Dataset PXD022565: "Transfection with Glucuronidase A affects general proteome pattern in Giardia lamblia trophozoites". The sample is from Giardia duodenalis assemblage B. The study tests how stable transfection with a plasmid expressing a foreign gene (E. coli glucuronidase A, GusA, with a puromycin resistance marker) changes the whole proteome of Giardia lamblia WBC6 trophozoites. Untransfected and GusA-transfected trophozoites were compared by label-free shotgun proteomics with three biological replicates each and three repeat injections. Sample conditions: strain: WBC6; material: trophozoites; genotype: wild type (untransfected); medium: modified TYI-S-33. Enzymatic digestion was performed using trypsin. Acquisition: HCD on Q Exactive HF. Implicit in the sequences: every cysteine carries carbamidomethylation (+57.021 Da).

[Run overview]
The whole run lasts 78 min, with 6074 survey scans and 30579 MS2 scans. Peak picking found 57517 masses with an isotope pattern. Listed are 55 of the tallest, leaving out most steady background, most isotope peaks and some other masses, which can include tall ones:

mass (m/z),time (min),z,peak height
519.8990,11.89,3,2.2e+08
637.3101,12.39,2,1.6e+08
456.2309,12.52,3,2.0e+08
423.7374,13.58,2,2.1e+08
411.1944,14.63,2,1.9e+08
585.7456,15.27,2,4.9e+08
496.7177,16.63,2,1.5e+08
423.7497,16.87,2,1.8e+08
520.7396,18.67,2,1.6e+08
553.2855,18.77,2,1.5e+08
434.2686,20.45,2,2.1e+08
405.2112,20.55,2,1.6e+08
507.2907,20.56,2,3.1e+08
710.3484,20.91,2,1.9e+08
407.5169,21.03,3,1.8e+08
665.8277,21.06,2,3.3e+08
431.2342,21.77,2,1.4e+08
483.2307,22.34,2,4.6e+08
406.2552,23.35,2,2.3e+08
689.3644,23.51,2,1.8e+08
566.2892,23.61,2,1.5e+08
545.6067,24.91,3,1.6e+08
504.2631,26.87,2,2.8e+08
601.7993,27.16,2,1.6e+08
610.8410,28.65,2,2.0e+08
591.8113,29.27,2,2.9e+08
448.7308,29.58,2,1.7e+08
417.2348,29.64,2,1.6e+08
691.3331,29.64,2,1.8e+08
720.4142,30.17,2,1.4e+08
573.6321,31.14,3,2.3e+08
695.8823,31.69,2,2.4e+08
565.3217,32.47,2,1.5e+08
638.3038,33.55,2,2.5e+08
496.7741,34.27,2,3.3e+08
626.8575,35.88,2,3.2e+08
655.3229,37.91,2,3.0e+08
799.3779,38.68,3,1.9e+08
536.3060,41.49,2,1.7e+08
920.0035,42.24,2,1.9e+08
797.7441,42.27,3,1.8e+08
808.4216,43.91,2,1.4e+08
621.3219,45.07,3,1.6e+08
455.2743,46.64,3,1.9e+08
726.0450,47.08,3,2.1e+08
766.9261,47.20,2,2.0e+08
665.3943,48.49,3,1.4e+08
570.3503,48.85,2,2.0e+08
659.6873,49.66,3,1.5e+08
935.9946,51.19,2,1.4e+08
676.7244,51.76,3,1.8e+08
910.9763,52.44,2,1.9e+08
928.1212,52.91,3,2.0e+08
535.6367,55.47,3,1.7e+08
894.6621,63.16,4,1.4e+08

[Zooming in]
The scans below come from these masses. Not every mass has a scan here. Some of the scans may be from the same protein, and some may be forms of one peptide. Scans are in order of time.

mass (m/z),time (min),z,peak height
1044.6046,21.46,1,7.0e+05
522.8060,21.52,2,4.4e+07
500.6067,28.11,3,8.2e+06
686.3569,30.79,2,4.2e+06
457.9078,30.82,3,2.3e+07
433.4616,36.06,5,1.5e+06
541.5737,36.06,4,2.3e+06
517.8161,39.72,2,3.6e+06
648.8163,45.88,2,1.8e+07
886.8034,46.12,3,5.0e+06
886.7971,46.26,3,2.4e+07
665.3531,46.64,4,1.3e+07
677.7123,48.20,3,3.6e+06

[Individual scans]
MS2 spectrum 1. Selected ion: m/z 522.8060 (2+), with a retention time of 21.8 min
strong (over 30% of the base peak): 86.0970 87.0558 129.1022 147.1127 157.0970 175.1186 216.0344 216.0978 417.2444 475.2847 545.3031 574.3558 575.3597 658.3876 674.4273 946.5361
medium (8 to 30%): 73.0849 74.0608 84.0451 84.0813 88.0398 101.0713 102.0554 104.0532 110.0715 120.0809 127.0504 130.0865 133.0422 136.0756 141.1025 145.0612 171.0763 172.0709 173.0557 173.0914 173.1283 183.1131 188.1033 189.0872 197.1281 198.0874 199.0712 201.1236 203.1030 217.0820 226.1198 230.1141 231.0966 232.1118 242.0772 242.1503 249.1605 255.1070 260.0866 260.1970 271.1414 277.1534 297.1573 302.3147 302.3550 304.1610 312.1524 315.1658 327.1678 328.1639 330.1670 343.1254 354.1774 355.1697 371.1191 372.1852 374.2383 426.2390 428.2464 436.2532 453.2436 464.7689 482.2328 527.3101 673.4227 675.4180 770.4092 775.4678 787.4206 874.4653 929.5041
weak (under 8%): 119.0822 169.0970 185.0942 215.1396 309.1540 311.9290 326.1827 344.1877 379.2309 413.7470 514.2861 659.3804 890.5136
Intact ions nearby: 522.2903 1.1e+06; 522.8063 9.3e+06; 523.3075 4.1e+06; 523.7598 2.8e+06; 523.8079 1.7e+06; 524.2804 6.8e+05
First choice: VGNTVVTNIK, probability 0.99
Source protein: Acyl-CoA synthetase (NDP forming) (QR46_0154, A0A132P0I2)
Assignments: immonium L/I at 86.0970, y5+ at 574.3558, a2+ at 129.1022, immonium N at 87.0558, b2+ at 157.0970, y1+ at 147.1127, y4+ at 475.2847, b3+ at 271.1414, immonium K-NH3 at 84.0813, y6+ at 673.4227, y1-NH3+ at 130.0865, int(NTV) at 315.1658, b4-H2O+ at 354.1774, immonium T at 74.0608, y3+ at 374.2383, y2+ at 260.1970, int(NTV-H2O) at 297.1573, b4+ at 372.1852, b5-H2O+ at 453.2436, int(VTNI) at 428.2464, y7-NH3++ at 379.2309, parent-NH3++ at 514.2861
Likely co-fragmented peptide: GDSELQIER (2+), giving b2+ at 173.0557, y1+ at 175.1186, b3+ at 260.0866, y2+ at 304.1610, y3+ at 417.2444, y4+ at 545.3031, y5+ at 658.3876, y7+ at 874.4653

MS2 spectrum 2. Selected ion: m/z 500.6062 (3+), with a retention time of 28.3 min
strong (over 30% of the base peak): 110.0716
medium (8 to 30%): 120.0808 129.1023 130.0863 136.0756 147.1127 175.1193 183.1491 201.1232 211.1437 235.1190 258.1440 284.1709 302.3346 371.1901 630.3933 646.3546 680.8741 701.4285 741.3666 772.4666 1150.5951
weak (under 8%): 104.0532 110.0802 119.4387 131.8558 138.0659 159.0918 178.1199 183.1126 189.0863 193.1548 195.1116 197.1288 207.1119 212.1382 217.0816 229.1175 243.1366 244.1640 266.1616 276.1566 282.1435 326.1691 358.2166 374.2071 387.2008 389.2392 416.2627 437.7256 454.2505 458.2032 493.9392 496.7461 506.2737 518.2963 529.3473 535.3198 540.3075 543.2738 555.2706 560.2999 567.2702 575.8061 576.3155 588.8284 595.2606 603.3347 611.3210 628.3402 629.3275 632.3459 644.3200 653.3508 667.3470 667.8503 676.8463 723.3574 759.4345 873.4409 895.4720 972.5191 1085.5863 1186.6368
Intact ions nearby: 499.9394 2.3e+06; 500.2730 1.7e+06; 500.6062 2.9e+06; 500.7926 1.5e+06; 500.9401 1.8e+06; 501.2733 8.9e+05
First choice: KFLEQIPTCVHK, probability 0.99
Source protein: Acyl-CoA synthetase (NDP forming) (QR46_0154, A0A132P0I2)
Assignments: immonium H at 110.0716, y1-H2O+ at 129.1023, y1-NH3+ at 130.0863, y6+ at 741.3666, y1+ at 147.1127, immonium F at 120.0808, y6++ at 371.1901, b5+ at 646.3546, y2+ at 284.1709, y6-H2O+ at 723.3574, b5-NH3+ at 629.3275, y5+ at 644.3200, b4+ at 518.2963, int(PTCVH) at 595.2606, b5-H2O+ at 628.3402, y2-H2O+ at 266.1616, y4+ at 543.2738, b6+ at 759.4345, int(PTCV) at 458.2032

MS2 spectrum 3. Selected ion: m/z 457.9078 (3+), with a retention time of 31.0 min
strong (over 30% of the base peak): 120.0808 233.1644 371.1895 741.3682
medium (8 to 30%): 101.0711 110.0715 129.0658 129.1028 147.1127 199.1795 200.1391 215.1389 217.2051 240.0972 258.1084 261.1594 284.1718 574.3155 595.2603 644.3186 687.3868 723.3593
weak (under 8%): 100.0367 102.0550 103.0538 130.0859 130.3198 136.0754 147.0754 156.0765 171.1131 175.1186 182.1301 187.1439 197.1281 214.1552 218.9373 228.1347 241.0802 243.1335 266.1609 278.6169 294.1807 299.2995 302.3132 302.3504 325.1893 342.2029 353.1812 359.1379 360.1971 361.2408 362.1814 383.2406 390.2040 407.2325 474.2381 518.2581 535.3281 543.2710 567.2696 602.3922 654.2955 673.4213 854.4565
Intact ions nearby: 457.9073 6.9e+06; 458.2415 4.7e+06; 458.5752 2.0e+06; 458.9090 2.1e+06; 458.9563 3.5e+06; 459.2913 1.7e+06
Compared with scan 2, the neutral mass is about 128.10 Da lighter. Recurring here: that scan's y1+, y2+, y4+, y5+, y6+ and y6++. Moved by the same mass: that scan's b4+ to 390.2040 (b3+ here), b5+ to 518.2581 (b4+ here).
First choice: FLEQIPTCVHK, probability 0.99
Source protein: Acyl-CoA synthetase (NDP forming) (QR46_0154, A0A132P0I2)
Assignments: immonium F at 120.0808, y6+ at 741.3682, a2+ at 233.1644, y6++ at 371.1895, int(EQ) at 258.1084, int(EQ-H2O) at 240.0972, b2+ at 261.1594, y6-H2O+ at 723.3593, y2+ at 284.1718, y1-H2O+ at 129.1028, immonium H at 110.0715, int(LE-CO) at 215.1389, y5+ at 644.3186, y1+ at 147.1127, immonium Q at 101.0711, y7+ at 854.4565, y4+ at 543.2710, int(PTC) at 359.1379, int(LE) at 243.1335, b3+ at 390.2040, y2-H2O+ at 266.1609, b4+ at 518.2581, y1-NH3+ at 130.0859, y3+ at 383.2406, y6-H2O++ at 362.1814, immonium E at 102.0550

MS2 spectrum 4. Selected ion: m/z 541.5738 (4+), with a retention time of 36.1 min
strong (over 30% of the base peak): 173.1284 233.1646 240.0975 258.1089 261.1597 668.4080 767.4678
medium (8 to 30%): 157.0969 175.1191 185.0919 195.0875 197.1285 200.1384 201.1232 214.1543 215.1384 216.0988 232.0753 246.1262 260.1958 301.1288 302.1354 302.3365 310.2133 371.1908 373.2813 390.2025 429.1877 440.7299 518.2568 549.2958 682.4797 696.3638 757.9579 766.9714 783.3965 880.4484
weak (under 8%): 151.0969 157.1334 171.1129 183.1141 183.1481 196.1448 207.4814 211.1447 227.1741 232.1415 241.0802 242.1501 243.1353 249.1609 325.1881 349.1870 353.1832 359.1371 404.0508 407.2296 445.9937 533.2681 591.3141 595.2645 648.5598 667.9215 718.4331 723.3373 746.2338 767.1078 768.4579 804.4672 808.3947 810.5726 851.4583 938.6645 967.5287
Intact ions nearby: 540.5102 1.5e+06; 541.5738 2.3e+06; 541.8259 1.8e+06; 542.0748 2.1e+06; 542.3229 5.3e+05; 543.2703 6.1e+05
Against scan 3, the neutral mass is about 791.56 Da heavier. The peaks in common include scan 3's b2+, b3+ and b4+. Shifted by that mass, divided by the ion's charge: scan 3's y1+ to 938.6645 (y8+ here), y6++ to 766.9714 (y13++ here).
First choice: FLEQIPTCVHKKPVIILK, probability 0.99
Source protein: Acyl-CoA synthetase (NDP forming) (QR46_0154, A0A132P0I2)
Assignments: a2+ at 233.1646, b2+ at 261.1597, y13++ isotope at 767.4678, y13++ at 766.9714, y2+ at 260.1958, b4+ at 518.2568, y6+ at 682.4797, int(LEQ) at 371.1908, y3+ at 373.2813, b3+ at 390.2025, int(PVI) at 310.2133, y13-H2O++ at 757.9579, int(PTCVH) at 595.2645, y11++ at 667.9215, y12++ at 718.4331, int(LEQ-H2O) at 353.1832, y8+ at 938.6645, y7+ at 810.5726, int(PTC) at 359.1371

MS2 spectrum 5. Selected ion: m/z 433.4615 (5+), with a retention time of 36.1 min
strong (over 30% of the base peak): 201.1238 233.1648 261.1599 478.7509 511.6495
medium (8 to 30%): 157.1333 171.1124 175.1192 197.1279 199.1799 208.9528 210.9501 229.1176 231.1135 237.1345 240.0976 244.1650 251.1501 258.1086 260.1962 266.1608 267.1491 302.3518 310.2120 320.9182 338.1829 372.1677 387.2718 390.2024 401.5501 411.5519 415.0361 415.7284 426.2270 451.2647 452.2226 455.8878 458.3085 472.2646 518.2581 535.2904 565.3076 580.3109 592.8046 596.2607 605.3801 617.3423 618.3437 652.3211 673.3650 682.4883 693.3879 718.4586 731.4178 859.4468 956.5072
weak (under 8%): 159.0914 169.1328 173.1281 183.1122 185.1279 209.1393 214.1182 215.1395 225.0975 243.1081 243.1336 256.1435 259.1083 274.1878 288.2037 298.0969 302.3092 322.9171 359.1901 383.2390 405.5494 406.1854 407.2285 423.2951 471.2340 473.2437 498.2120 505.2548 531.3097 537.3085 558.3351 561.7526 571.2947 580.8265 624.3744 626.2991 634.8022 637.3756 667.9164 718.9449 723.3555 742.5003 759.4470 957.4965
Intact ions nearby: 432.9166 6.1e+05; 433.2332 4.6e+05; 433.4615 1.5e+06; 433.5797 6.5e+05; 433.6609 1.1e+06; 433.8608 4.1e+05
The same neutral mass as scan 4, at another charge and at about the same time. Recurring here: scan 4's b2+, b3+, b4+, y2+, y6+ and y11++.
First choice: FLEQIPTCVHKKPVIILK, probability 0.90
Source protein: Acyl-CoA synthetase (NDP forming) (QR46_0154, A0A132P0I2)
Assignments: a2+ at 233.1648, b2+ at 261.1599, y13+++ at 511.6495, y6+ at 682.4883, y2+ at 260.1962, y12++ at 718.4586, b4+ at 518.2581, b3+ at 390.2024, y11++ at 667.9164
Likely co-fragmented peptide: HSINILSFHVK (3+), giving b2+ at 225.0975, b3+ at 338.1829, y3+ at 383.2390, b4+ at 452.2226, b5+ at 565.3076, y5+ at 617.3423

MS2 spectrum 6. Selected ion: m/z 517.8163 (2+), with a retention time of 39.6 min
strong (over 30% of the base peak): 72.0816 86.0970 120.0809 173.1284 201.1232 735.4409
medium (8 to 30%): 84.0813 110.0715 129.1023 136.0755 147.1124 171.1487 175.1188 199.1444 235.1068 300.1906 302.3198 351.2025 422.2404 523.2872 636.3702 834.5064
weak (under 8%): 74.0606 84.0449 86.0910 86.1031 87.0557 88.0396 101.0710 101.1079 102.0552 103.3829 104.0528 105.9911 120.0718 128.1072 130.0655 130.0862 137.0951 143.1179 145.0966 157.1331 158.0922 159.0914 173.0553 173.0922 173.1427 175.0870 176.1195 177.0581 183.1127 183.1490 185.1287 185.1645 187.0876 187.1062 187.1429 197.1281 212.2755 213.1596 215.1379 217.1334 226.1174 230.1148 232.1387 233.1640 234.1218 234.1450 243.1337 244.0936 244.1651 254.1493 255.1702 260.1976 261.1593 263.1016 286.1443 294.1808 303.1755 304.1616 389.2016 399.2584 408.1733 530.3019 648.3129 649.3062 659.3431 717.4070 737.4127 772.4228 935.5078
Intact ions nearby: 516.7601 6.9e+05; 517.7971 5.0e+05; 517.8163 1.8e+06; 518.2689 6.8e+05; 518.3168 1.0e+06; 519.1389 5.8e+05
First choice: SLVVITAGFK, probability 0.99
Source protein: Acyl-CoA synthetase (NDP forming) (QR46_0154, A0A132P0I2)
Assignments: immonium L/I at 86.0970, a2+ at 173.1284, b2+ at 201.1232, immonium V at 72.0816, y7+ at 735.4409, immonium F at 120.0809, y6+ at 636.3702, y8+ at 834.5064, y1-H2O+ at 129.1023, b3+ at 300.1906, int(VV-CO) at 171.1487, y5+ at 523.2872, y1+ at 147.1124, int(VV) at 199.1444, immonium K-NH3 at 84.0813, y3+ at 351.2025, y4+ at 422.2404, int(LV-CO) at 185.1645, y1-NH3+ at 130.0862, int(IT) at 215.1379, int(LV) at 213.1596, y2+ at 294.1808, immonium T at 74.0606, int(TA) at 173.0922, int(TA-CO) at 145.0966, b2-H2O+ at 183.1127, int(IT-CO) at 187.1429, b4+ at 399.2584, int(IT-H2O) at 197.1281, int(TAG) at 230.1148, immonium K at 101.1079

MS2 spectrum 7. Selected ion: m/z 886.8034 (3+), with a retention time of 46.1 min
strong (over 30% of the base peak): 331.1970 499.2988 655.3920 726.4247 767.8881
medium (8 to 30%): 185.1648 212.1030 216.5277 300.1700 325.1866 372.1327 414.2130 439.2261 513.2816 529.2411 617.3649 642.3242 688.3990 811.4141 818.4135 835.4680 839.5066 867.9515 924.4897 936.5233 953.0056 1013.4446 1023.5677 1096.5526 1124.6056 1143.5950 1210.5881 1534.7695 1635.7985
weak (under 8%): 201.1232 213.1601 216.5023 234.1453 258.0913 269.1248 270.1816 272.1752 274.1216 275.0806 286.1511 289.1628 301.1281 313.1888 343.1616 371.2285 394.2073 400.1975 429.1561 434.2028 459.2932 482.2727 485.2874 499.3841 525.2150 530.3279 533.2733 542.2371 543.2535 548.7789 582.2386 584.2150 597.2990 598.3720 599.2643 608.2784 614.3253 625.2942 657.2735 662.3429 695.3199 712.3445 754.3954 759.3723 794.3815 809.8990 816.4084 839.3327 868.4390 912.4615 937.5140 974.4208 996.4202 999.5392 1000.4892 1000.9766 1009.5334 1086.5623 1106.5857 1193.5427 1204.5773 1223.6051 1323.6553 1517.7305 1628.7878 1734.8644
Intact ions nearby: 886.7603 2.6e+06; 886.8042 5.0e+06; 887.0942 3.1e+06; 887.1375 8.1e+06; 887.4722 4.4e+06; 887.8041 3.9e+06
First choice: LVGPNCLGIVTPNLNCTFASAKPSK, probability 0.90
Source protein: Acyl-CoA synthetase (NDP forming) (QR46_0154, A0A132P0I2)
Assignments: y3+ at 331.1970, y14++ at 767.8881, y14+ at 1534.7695, int(PN) at 212.1030, y11+ at 1210.5881, a2+ at 185.1648, b8+ at 811.4141, b9+ at 924.4897, y15++ at 818.4135, y10+ at 1096.5526, int(PNC) at 372.1327, y9+ at 936.5233, y7+ at 688.3990, y8+ at 835.4680, y18++ at 953.0056, y15+ at 1635.7985, y16++ at 867.9515, b11+ at 1124.6056, int(PNL) at 325.1866, b10+ at 1023.5677, y6+ at 617.3649, y4+ at 459.2932, b2+ at 213.1601, b7+ at 754.3954, int(PNCLG) at 542.2371, y14-NH3++ at 759.3723, y15-NH3++ at 809.8990, y23++ at 1223.6051, int(GPN) at 269.1248, y2+ at 234.1453, int(PNLNC) at 599.2643, b3+ at 270.1816, y19++ at 1009.5334, b11-H2O+ at 1106.5857, b8-NH3+ at 794.3815, y16+ at 1734.8644, int(VT) at 201.1232, y3-H2O+ at 313.1888, int(GPNC) at 429.1561, int(NC) at 275.0806, int(GIVT) at 371.2285, y10++ at 548.7789, int(CL) at 274.1216, y12+ at 1323.6553, y5+ at 530.3279, y14-NH3+ at 1517.7305, y12++ at 662.3429, y11-NH3+ at 1193.5427

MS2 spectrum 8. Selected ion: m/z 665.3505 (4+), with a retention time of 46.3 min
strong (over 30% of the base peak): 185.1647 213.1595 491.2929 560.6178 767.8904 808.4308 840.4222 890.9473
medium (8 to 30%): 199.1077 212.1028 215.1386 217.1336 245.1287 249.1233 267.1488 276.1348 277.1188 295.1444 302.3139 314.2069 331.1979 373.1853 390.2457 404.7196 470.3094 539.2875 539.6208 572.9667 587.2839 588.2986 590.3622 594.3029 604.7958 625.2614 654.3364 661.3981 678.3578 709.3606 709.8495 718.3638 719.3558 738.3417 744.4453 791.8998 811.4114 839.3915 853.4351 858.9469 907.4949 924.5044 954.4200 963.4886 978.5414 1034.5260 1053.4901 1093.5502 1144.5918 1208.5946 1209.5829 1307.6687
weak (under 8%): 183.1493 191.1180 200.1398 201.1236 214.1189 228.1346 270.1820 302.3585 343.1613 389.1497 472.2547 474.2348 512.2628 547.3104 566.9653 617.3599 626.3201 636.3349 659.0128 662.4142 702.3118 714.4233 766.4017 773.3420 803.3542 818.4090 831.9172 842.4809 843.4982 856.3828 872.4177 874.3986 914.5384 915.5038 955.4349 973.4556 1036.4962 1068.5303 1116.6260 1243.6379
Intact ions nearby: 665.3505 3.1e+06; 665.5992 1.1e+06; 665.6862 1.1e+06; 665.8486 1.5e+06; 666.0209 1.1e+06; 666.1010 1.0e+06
The same neutral mass as scan 7, in a different charge state and at about the same time. The peaks in common include that scan's b2+, b3+, b8+, b9+, y3+, y6+, y14++ and y15++.
First choice: LVGPNCLGIVTPNLNCTFASAKPSK, probability 0.90
Source protein: Acyl-CoA synthetase (NDP forming) (QR46_0154, A0A132P0I2)
Assignments: a2+ at 185.1647, b2+ at 213.1595, y14++ at 767.8904, y3+ at 331.1979, y16-H2O++ at 858.9469, b9+ at 924.5044, b8+ at 811.4114, y13++ at 719.3558, y14+++ at 512.2628, b3+ at 270.1820, y6+ at 617.3599, y15++ at 818.4090
Likely co-fragmented peptide: VLTPFQVDDAVM[Oxidation]AVTSKR (3+), giving b3+ at 314.2069, y3+ at 390.2457, y4+ at 491.2929, y5+ at 590.3622, y6+ at 661.3981, y7+ at 808.4308, y9+ at 978.5414, y11+ at 1208.5946, y12+ at 1307.6687

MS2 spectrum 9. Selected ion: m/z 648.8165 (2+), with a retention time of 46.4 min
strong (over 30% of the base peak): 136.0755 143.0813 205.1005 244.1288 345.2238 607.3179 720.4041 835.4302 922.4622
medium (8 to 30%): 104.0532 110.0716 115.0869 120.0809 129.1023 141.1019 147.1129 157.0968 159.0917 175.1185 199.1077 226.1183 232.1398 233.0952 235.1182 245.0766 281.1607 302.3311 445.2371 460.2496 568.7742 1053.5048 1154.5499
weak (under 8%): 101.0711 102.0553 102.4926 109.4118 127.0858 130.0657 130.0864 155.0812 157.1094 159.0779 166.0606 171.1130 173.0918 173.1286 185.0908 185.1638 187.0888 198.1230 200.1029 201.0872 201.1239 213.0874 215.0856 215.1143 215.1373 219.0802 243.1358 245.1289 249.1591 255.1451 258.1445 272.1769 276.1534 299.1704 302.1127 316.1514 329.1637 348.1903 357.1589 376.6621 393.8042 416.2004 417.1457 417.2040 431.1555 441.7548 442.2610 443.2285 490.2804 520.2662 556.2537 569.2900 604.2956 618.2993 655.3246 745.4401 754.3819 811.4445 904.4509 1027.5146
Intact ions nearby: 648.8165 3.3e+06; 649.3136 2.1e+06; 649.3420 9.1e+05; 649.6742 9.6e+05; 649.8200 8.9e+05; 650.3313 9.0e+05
First choice: AATMSDLFDLGR, probability 0.99
Source protein: Acyl-CoA synthetase (NDP forming) (QR46_0154, A0A132P0I2)
Assignments: y8+ at 922.4622, b3+ at 244.1288, y3+ at 345.2238, y5+ at 607.3179, y6+ at 720.4041, int(TM-CO) at 205.1005, y7+ at 835.4302, b2+ at 143.0813, immonium F at 120.0809, y9+ at 1053.5048, a2+ at 115.0869, b3-H2O+ at 226.1183, y4+ at 460.2496, y1+ at 175.1185, y2+ at 232.1398, int(TM) at 233.0952, immonium M at 104.0532, y10-H2O++ at 568.7742, y10+ at 1154.5499, int(AT) at 173.0918, y8-H2O+ at 904.4509, int(SDL) at 316.1514, y11-H2O++ at 604.2956, b4-H2O+ at 357.1589, int(MS) at 219.0802, int(LG) at 171.1130, int(TM-H2O) at 215.0856, y2-NH3+ at 215.1143, int(AT-H2O) at 155.0812, y4-NH3+ at 443.2285, y1-H2O+ at 157.1094

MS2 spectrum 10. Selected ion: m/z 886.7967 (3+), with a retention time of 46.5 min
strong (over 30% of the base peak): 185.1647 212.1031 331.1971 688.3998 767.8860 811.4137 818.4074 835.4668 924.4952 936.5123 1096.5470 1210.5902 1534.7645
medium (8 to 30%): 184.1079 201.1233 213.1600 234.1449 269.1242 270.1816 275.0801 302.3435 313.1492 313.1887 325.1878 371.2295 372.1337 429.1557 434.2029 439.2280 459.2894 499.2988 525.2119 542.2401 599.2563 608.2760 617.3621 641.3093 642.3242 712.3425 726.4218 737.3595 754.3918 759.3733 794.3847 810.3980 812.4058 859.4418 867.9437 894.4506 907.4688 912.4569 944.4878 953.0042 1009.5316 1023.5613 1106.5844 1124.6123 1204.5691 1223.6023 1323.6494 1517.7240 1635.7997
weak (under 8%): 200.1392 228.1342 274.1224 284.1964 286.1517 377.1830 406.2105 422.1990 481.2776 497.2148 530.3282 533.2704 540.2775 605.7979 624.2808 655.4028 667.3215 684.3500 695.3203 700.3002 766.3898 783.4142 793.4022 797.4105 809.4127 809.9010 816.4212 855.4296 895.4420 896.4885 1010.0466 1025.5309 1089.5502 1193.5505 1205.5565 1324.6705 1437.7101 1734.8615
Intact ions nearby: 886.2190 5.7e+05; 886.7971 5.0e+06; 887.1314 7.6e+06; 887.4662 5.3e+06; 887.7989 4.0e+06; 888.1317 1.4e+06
Same neutral mass as scan 8, at another charge and at about the same time. Recurring here: scan 8's b2+, b3+, b8+, b9+, y3+, y6+, y14++ and y15++.
First choice: LVGPNCLGIVTPNLNCTFASAKPSK, probability 0.99
Source protein: Acyl-CoA synthetase (NDP forming) (QR46_0154, A0A132P0I2)
Assignments: y3+ at 331.1971, y14++ at 767.8860, y14+ at 1534.7645, int(PN) at 212.1031, a2+ at 185.1647, y11+ at 1210.5902, b8+ at 811.4137, b9+ at 924.4952, y7+ at 688.3998, y8+ at 835.4668, y9+ at 936.5123, y10+ at 1096.5470, y15++ at 818.4074, y18++ at 953.0042, y6+ at 617.3621, b10+ at 1023.5613, b11+ at 1124.6123, b7+ at 754.3918, y4+ at 459.2894, b2+ at 213.1600, int(PNLN) at 439.2280, y14-NH3++ at 759.3733, y15+ at 1635.7997, y16++ at 867.9437, b8-NH3+ at 794.3847, int(PNC) at 372.1337, b11-H2O+ at 1106.5844, y14-NH3+ at 1517.7240, int(PNL) at 325.1878, b3+ at 270.1816, int(PNLNC) at 599.2563, y12+ at 1323.6494, int(GPNC) at 429.1557, int(PNCLG) at 542.2401, y23++ at 1223.6023, y19++ at 1009.5316, y15-NH3++ isotope at 810.3980, int(VT) at 201.1233, y2+ at 234.1449, b6+ at 641.3093, b7-NH3+ at 737.3595, int(NC) at 275.0801, int(GPN) at 269.1242, int(TPN) at 313.1492, y3-H2O+ at 313.1887, int(GIVT) at 371.2295, int(PN-CO) at 184.1079, y16-NH3++ at 859.4418, y18-NH3++ at 944.4878, b9-NH3+ at 907.4688, a8+ at 783.4142, y16+ at 1734.8615, int(AK) at 200.1392, y15-NH3++ at 809.9010, y5+ at 530.3282, y11-NH3+ at 1193.5505, int(NL) at 228.1342, y13+ at 1437.7101, y20++ at 1089.5502, y15-H2O++ at 809.4127, b5+ at 481.2776, int(LGI) at 284.1964, b6-NH3+ at 624.2808, int(FASA) at 377.1830, int(CL) at 274.1224, b8-H2O+ at 793.4022, y11++ at 605.7979

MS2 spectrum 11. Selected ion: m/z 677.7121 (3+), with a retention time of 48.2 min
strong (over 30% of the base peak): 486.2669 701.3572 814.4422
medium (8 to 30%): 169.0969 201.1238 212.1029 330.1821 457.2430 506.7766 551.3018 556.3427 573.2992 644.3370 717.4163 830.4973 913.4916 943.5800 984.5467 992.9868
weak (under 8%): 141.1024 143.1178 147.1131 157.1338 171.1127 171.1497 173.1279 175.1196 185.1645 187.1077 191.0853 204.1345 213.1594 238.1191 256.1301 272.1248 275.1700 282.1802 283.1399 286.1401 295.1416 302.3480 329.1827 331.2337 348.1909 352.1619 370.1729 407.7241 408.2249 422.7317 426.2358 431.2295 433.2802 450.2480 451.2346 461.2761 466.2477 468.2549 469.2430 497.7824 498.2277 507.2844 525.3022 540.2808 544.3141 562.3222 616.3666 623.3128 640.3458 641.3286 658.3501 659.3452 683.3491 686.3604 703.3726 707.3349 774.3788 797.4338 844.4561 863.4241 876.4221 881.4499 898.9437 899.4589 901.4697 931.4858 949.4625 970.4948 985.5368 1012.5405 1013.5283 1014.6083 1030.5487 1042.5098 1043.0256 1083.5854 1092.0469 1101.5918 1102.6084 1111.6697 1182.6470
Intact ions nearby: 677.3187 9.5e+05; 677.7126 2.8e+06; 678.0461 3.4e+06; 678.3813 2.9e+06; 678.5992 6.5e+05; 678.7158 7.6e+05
First choice: LSFLTNPASVAIIGASPNAGK as its M+3 isotope, probability 0.99
Source protein: Acyl-CoA synthetase (NDP forming) (QR46_0154, A0A132P0I2)
Assignments: y8+ at 701.3572, y5+ at 486.2669, y9+ at 814.4422, y7+ at 644.3370, y6+ at 573.2992, b2+ at 201.1238, int(PA) at 169.0969, b3-H2O+ at 330.1821, int(NP) at 212.1029, b11+ at 1101.5918, int(VA) at 171.1127, b3+ at 348.1909, b11-H2O+ at 1083.5854, a2+ at 173.1279, y3+ at 275.1700, int(NPA) at 283.1399, b6-H2O+ at 658.3501, int(PAS-H2O) at 238.1191, y9++ isotope at 408.2249, b9+ at 931.4858, int(PA-CO) at 141.1024, y2+ at 204.1345, int(LTNP) at 426.2358, b10-H2O+ at 1012.5405, y5-NH3+ at 469.2430, y9++ at 407.7241, int(VA-CO) at 143.1178, y1+ at 147.1131, int(NPAS) at 370.1729, y8-H2O+ at 683.3491, b5+ at 562.3222, y2-NH3+ at 187.1077, b6-NH3+ at 659.3452, b4+ at 461.2761, a4+ at 433.2802, b10+ at 1030.5487, b10-NH3+ at 1013.5283, b5-H2O+ at 544.3141, int(LTN) at 329.1827, int(PAS) at 256.1301, b8+ at 844.4561

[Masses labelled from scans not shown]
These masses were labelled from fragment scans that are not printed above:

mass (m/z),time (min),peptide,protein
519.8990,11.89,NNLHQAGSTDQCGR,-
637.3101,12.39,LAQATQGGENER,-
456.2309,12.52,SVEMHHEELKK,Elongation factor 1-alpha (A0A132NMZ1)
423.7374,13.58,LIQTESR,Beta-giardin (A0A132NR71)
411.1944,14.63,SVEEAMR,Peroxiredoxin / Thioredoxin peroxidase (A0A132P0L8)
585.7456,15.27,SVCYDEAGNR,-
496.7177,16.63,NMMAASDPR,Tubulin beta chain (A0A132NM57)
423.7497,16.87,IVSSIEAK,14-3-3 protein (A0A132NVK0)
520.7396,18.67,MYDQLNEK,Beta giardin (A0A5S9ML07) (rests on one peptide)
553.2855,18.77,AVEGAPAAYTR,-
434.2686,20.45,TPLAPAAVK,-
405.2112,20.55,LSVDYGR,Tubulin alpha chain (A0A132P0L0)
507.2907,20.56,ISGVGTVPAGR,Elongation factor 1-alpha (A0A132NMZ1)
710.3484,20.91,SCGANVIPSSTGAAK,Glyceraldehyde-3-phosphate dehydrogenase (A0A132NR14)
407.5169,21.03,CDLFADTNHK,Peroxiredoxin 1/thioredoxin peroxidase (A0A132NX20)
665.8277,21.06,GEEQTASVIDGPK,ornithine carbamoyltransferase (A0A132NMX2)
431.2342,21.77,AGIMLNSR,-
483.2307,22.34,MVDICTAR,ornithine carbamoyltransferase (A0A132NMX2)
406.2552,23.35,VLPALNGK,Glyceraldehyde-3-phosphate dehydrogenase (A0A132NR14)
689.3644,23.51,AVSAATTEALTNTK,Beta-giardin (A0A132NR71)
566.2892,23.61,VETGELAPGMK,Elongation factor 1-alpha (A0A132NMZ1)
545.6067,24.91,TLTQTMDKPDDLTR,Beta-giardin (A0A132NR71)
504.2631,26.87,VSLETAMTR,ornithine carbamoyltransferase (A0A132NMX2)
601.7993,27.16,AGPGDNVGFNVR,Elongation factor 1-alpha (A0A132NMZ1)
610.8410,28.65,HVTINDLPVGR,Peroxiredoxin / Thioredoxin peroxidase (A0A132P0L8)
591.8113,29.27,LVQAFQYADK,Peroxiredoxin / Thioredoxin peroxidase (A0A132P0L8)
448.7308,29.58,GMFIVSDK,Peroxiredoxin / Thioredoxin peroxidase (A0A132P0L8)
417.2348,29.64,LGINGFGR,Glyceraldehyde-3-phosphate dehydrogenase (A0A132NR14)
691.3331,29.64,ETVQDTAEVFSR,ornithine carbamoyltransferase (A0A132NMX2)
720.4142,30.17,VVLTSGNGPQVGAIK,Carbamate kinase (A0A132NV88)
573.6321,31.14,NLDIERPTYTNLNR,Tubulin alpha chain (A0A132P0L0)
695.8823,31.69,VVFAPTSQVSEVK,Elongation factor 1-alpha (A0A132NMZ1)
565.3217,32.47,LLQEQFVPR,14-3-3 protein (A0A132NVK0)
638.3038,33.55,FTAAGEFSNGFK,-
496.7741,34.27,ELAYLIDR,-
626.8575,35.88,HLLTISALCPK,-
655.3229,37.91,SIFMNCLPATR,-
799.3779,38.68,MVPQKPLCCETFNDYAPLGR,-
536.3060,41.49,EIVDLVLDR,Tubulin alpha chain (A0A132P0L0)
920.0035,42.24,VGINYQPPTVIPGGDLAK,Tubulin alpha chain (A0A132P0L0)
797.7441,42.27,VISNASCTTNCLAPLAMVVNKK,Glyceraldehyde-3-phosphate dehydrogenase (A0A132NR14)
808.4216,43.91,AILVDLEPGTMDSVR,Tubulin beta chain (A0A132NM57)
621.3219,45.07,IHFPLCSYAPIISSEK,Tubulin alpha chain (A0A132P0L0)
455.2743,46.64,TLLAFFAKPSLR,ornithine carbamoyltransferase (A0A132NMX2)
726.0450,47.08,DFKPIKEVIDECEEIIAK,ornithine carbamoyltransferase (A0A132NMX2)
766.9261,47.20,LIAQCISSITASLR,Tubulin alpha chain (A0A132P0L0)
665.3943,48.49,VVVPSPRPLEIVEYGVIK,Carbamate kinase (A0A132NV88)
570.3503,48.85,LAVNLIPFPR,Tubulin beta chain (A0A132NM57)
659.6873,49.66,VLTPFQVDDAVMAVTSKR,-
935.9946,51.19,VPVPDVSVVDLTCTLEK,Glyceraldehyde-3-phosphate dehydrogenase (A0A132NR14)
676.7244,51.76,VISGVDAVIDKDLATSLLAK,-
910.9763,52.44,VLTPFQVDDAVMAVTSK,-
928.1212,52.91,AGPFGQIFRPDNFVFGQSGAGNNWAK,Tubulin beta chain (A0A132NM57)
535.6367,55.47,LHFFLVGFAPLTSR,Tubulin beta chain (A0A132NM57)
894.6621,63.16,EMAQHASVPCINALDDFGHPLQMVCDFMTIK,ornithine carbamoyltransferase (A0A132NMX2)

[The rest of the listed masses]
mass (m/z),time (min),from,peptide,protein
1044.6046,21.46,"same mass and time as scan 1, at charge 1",VGNTVVTNIK,Acyl-CoA synthetase (NDP forming) (A0A132P0I2)
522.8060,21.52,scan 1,VGNTVVTNIK,Acyl-CoA synthetase (NDP forming) (A0A132P0I2)
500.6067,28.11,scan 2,KFLEQIPTCVHK,Acyl-CoA synthetase (NDP forming) (A0A132P0I2)
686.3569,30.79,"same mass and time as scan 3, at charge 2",FLEQIPTCVHK,Acyl-CoA synthetase (NDP forming) (A0A132P0I2)
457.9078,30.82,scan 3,FLEQIPTCVHK,Acyl-CoA synthetase (NDP forming) (A0A132P0I2)
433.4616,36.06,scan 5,FLEQIPTCVHKKPVIILK,Acyl-CoA synthetase (NDP forming) (A0A132P0I2)
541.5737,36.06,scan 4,FLEQIPTCVHKKPVIILK,Acyl-CoA synthetase (NDP forming) (A0A132P0I2)
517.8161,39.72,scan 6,SLVVITAGFK,Acyl-CoA synthetase (NDP forming) (A0A132P0I2)
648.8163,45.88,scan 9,AATMSDLFDLGR,Acyl-CoA synthetase (NDP forming) (A0A132P0I2)
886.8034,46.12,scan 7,LVGPNCLGIVTPNLNCTFASAKPSK,Acyl-CoA synthetase (NDP forming) (A0A132P0I2)
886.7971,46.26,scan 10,LVGPNCLGIVTPNLNCTFASAKPSK,Acyl-CoA synthetase (NDP forming) (A0A132P0I2)
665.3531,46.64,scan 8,LVGPNCLGIVTPNLNCTFASAKPSK,Acyl-CoA synthetase (NDP forming) (A0A132P0I2)
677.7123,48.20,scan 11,LSFLTNPASVAIIGASPNAGK as its M+3 isotope,Acyl-CoA synthetase (NDP forming) (A0A132P0I2)

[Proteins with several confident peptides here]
- Scans 1, 2, 3, 4, 5, 6, 7, 8, 9, 10 and 11: 8 peptides of Acyl-CoA synthetase (NDP forming) (QR46_0154, A0A132P0I2). These scans cover residues 4-34, 94-103, 127-151, 220-238 and 275-286 of its 715 residues.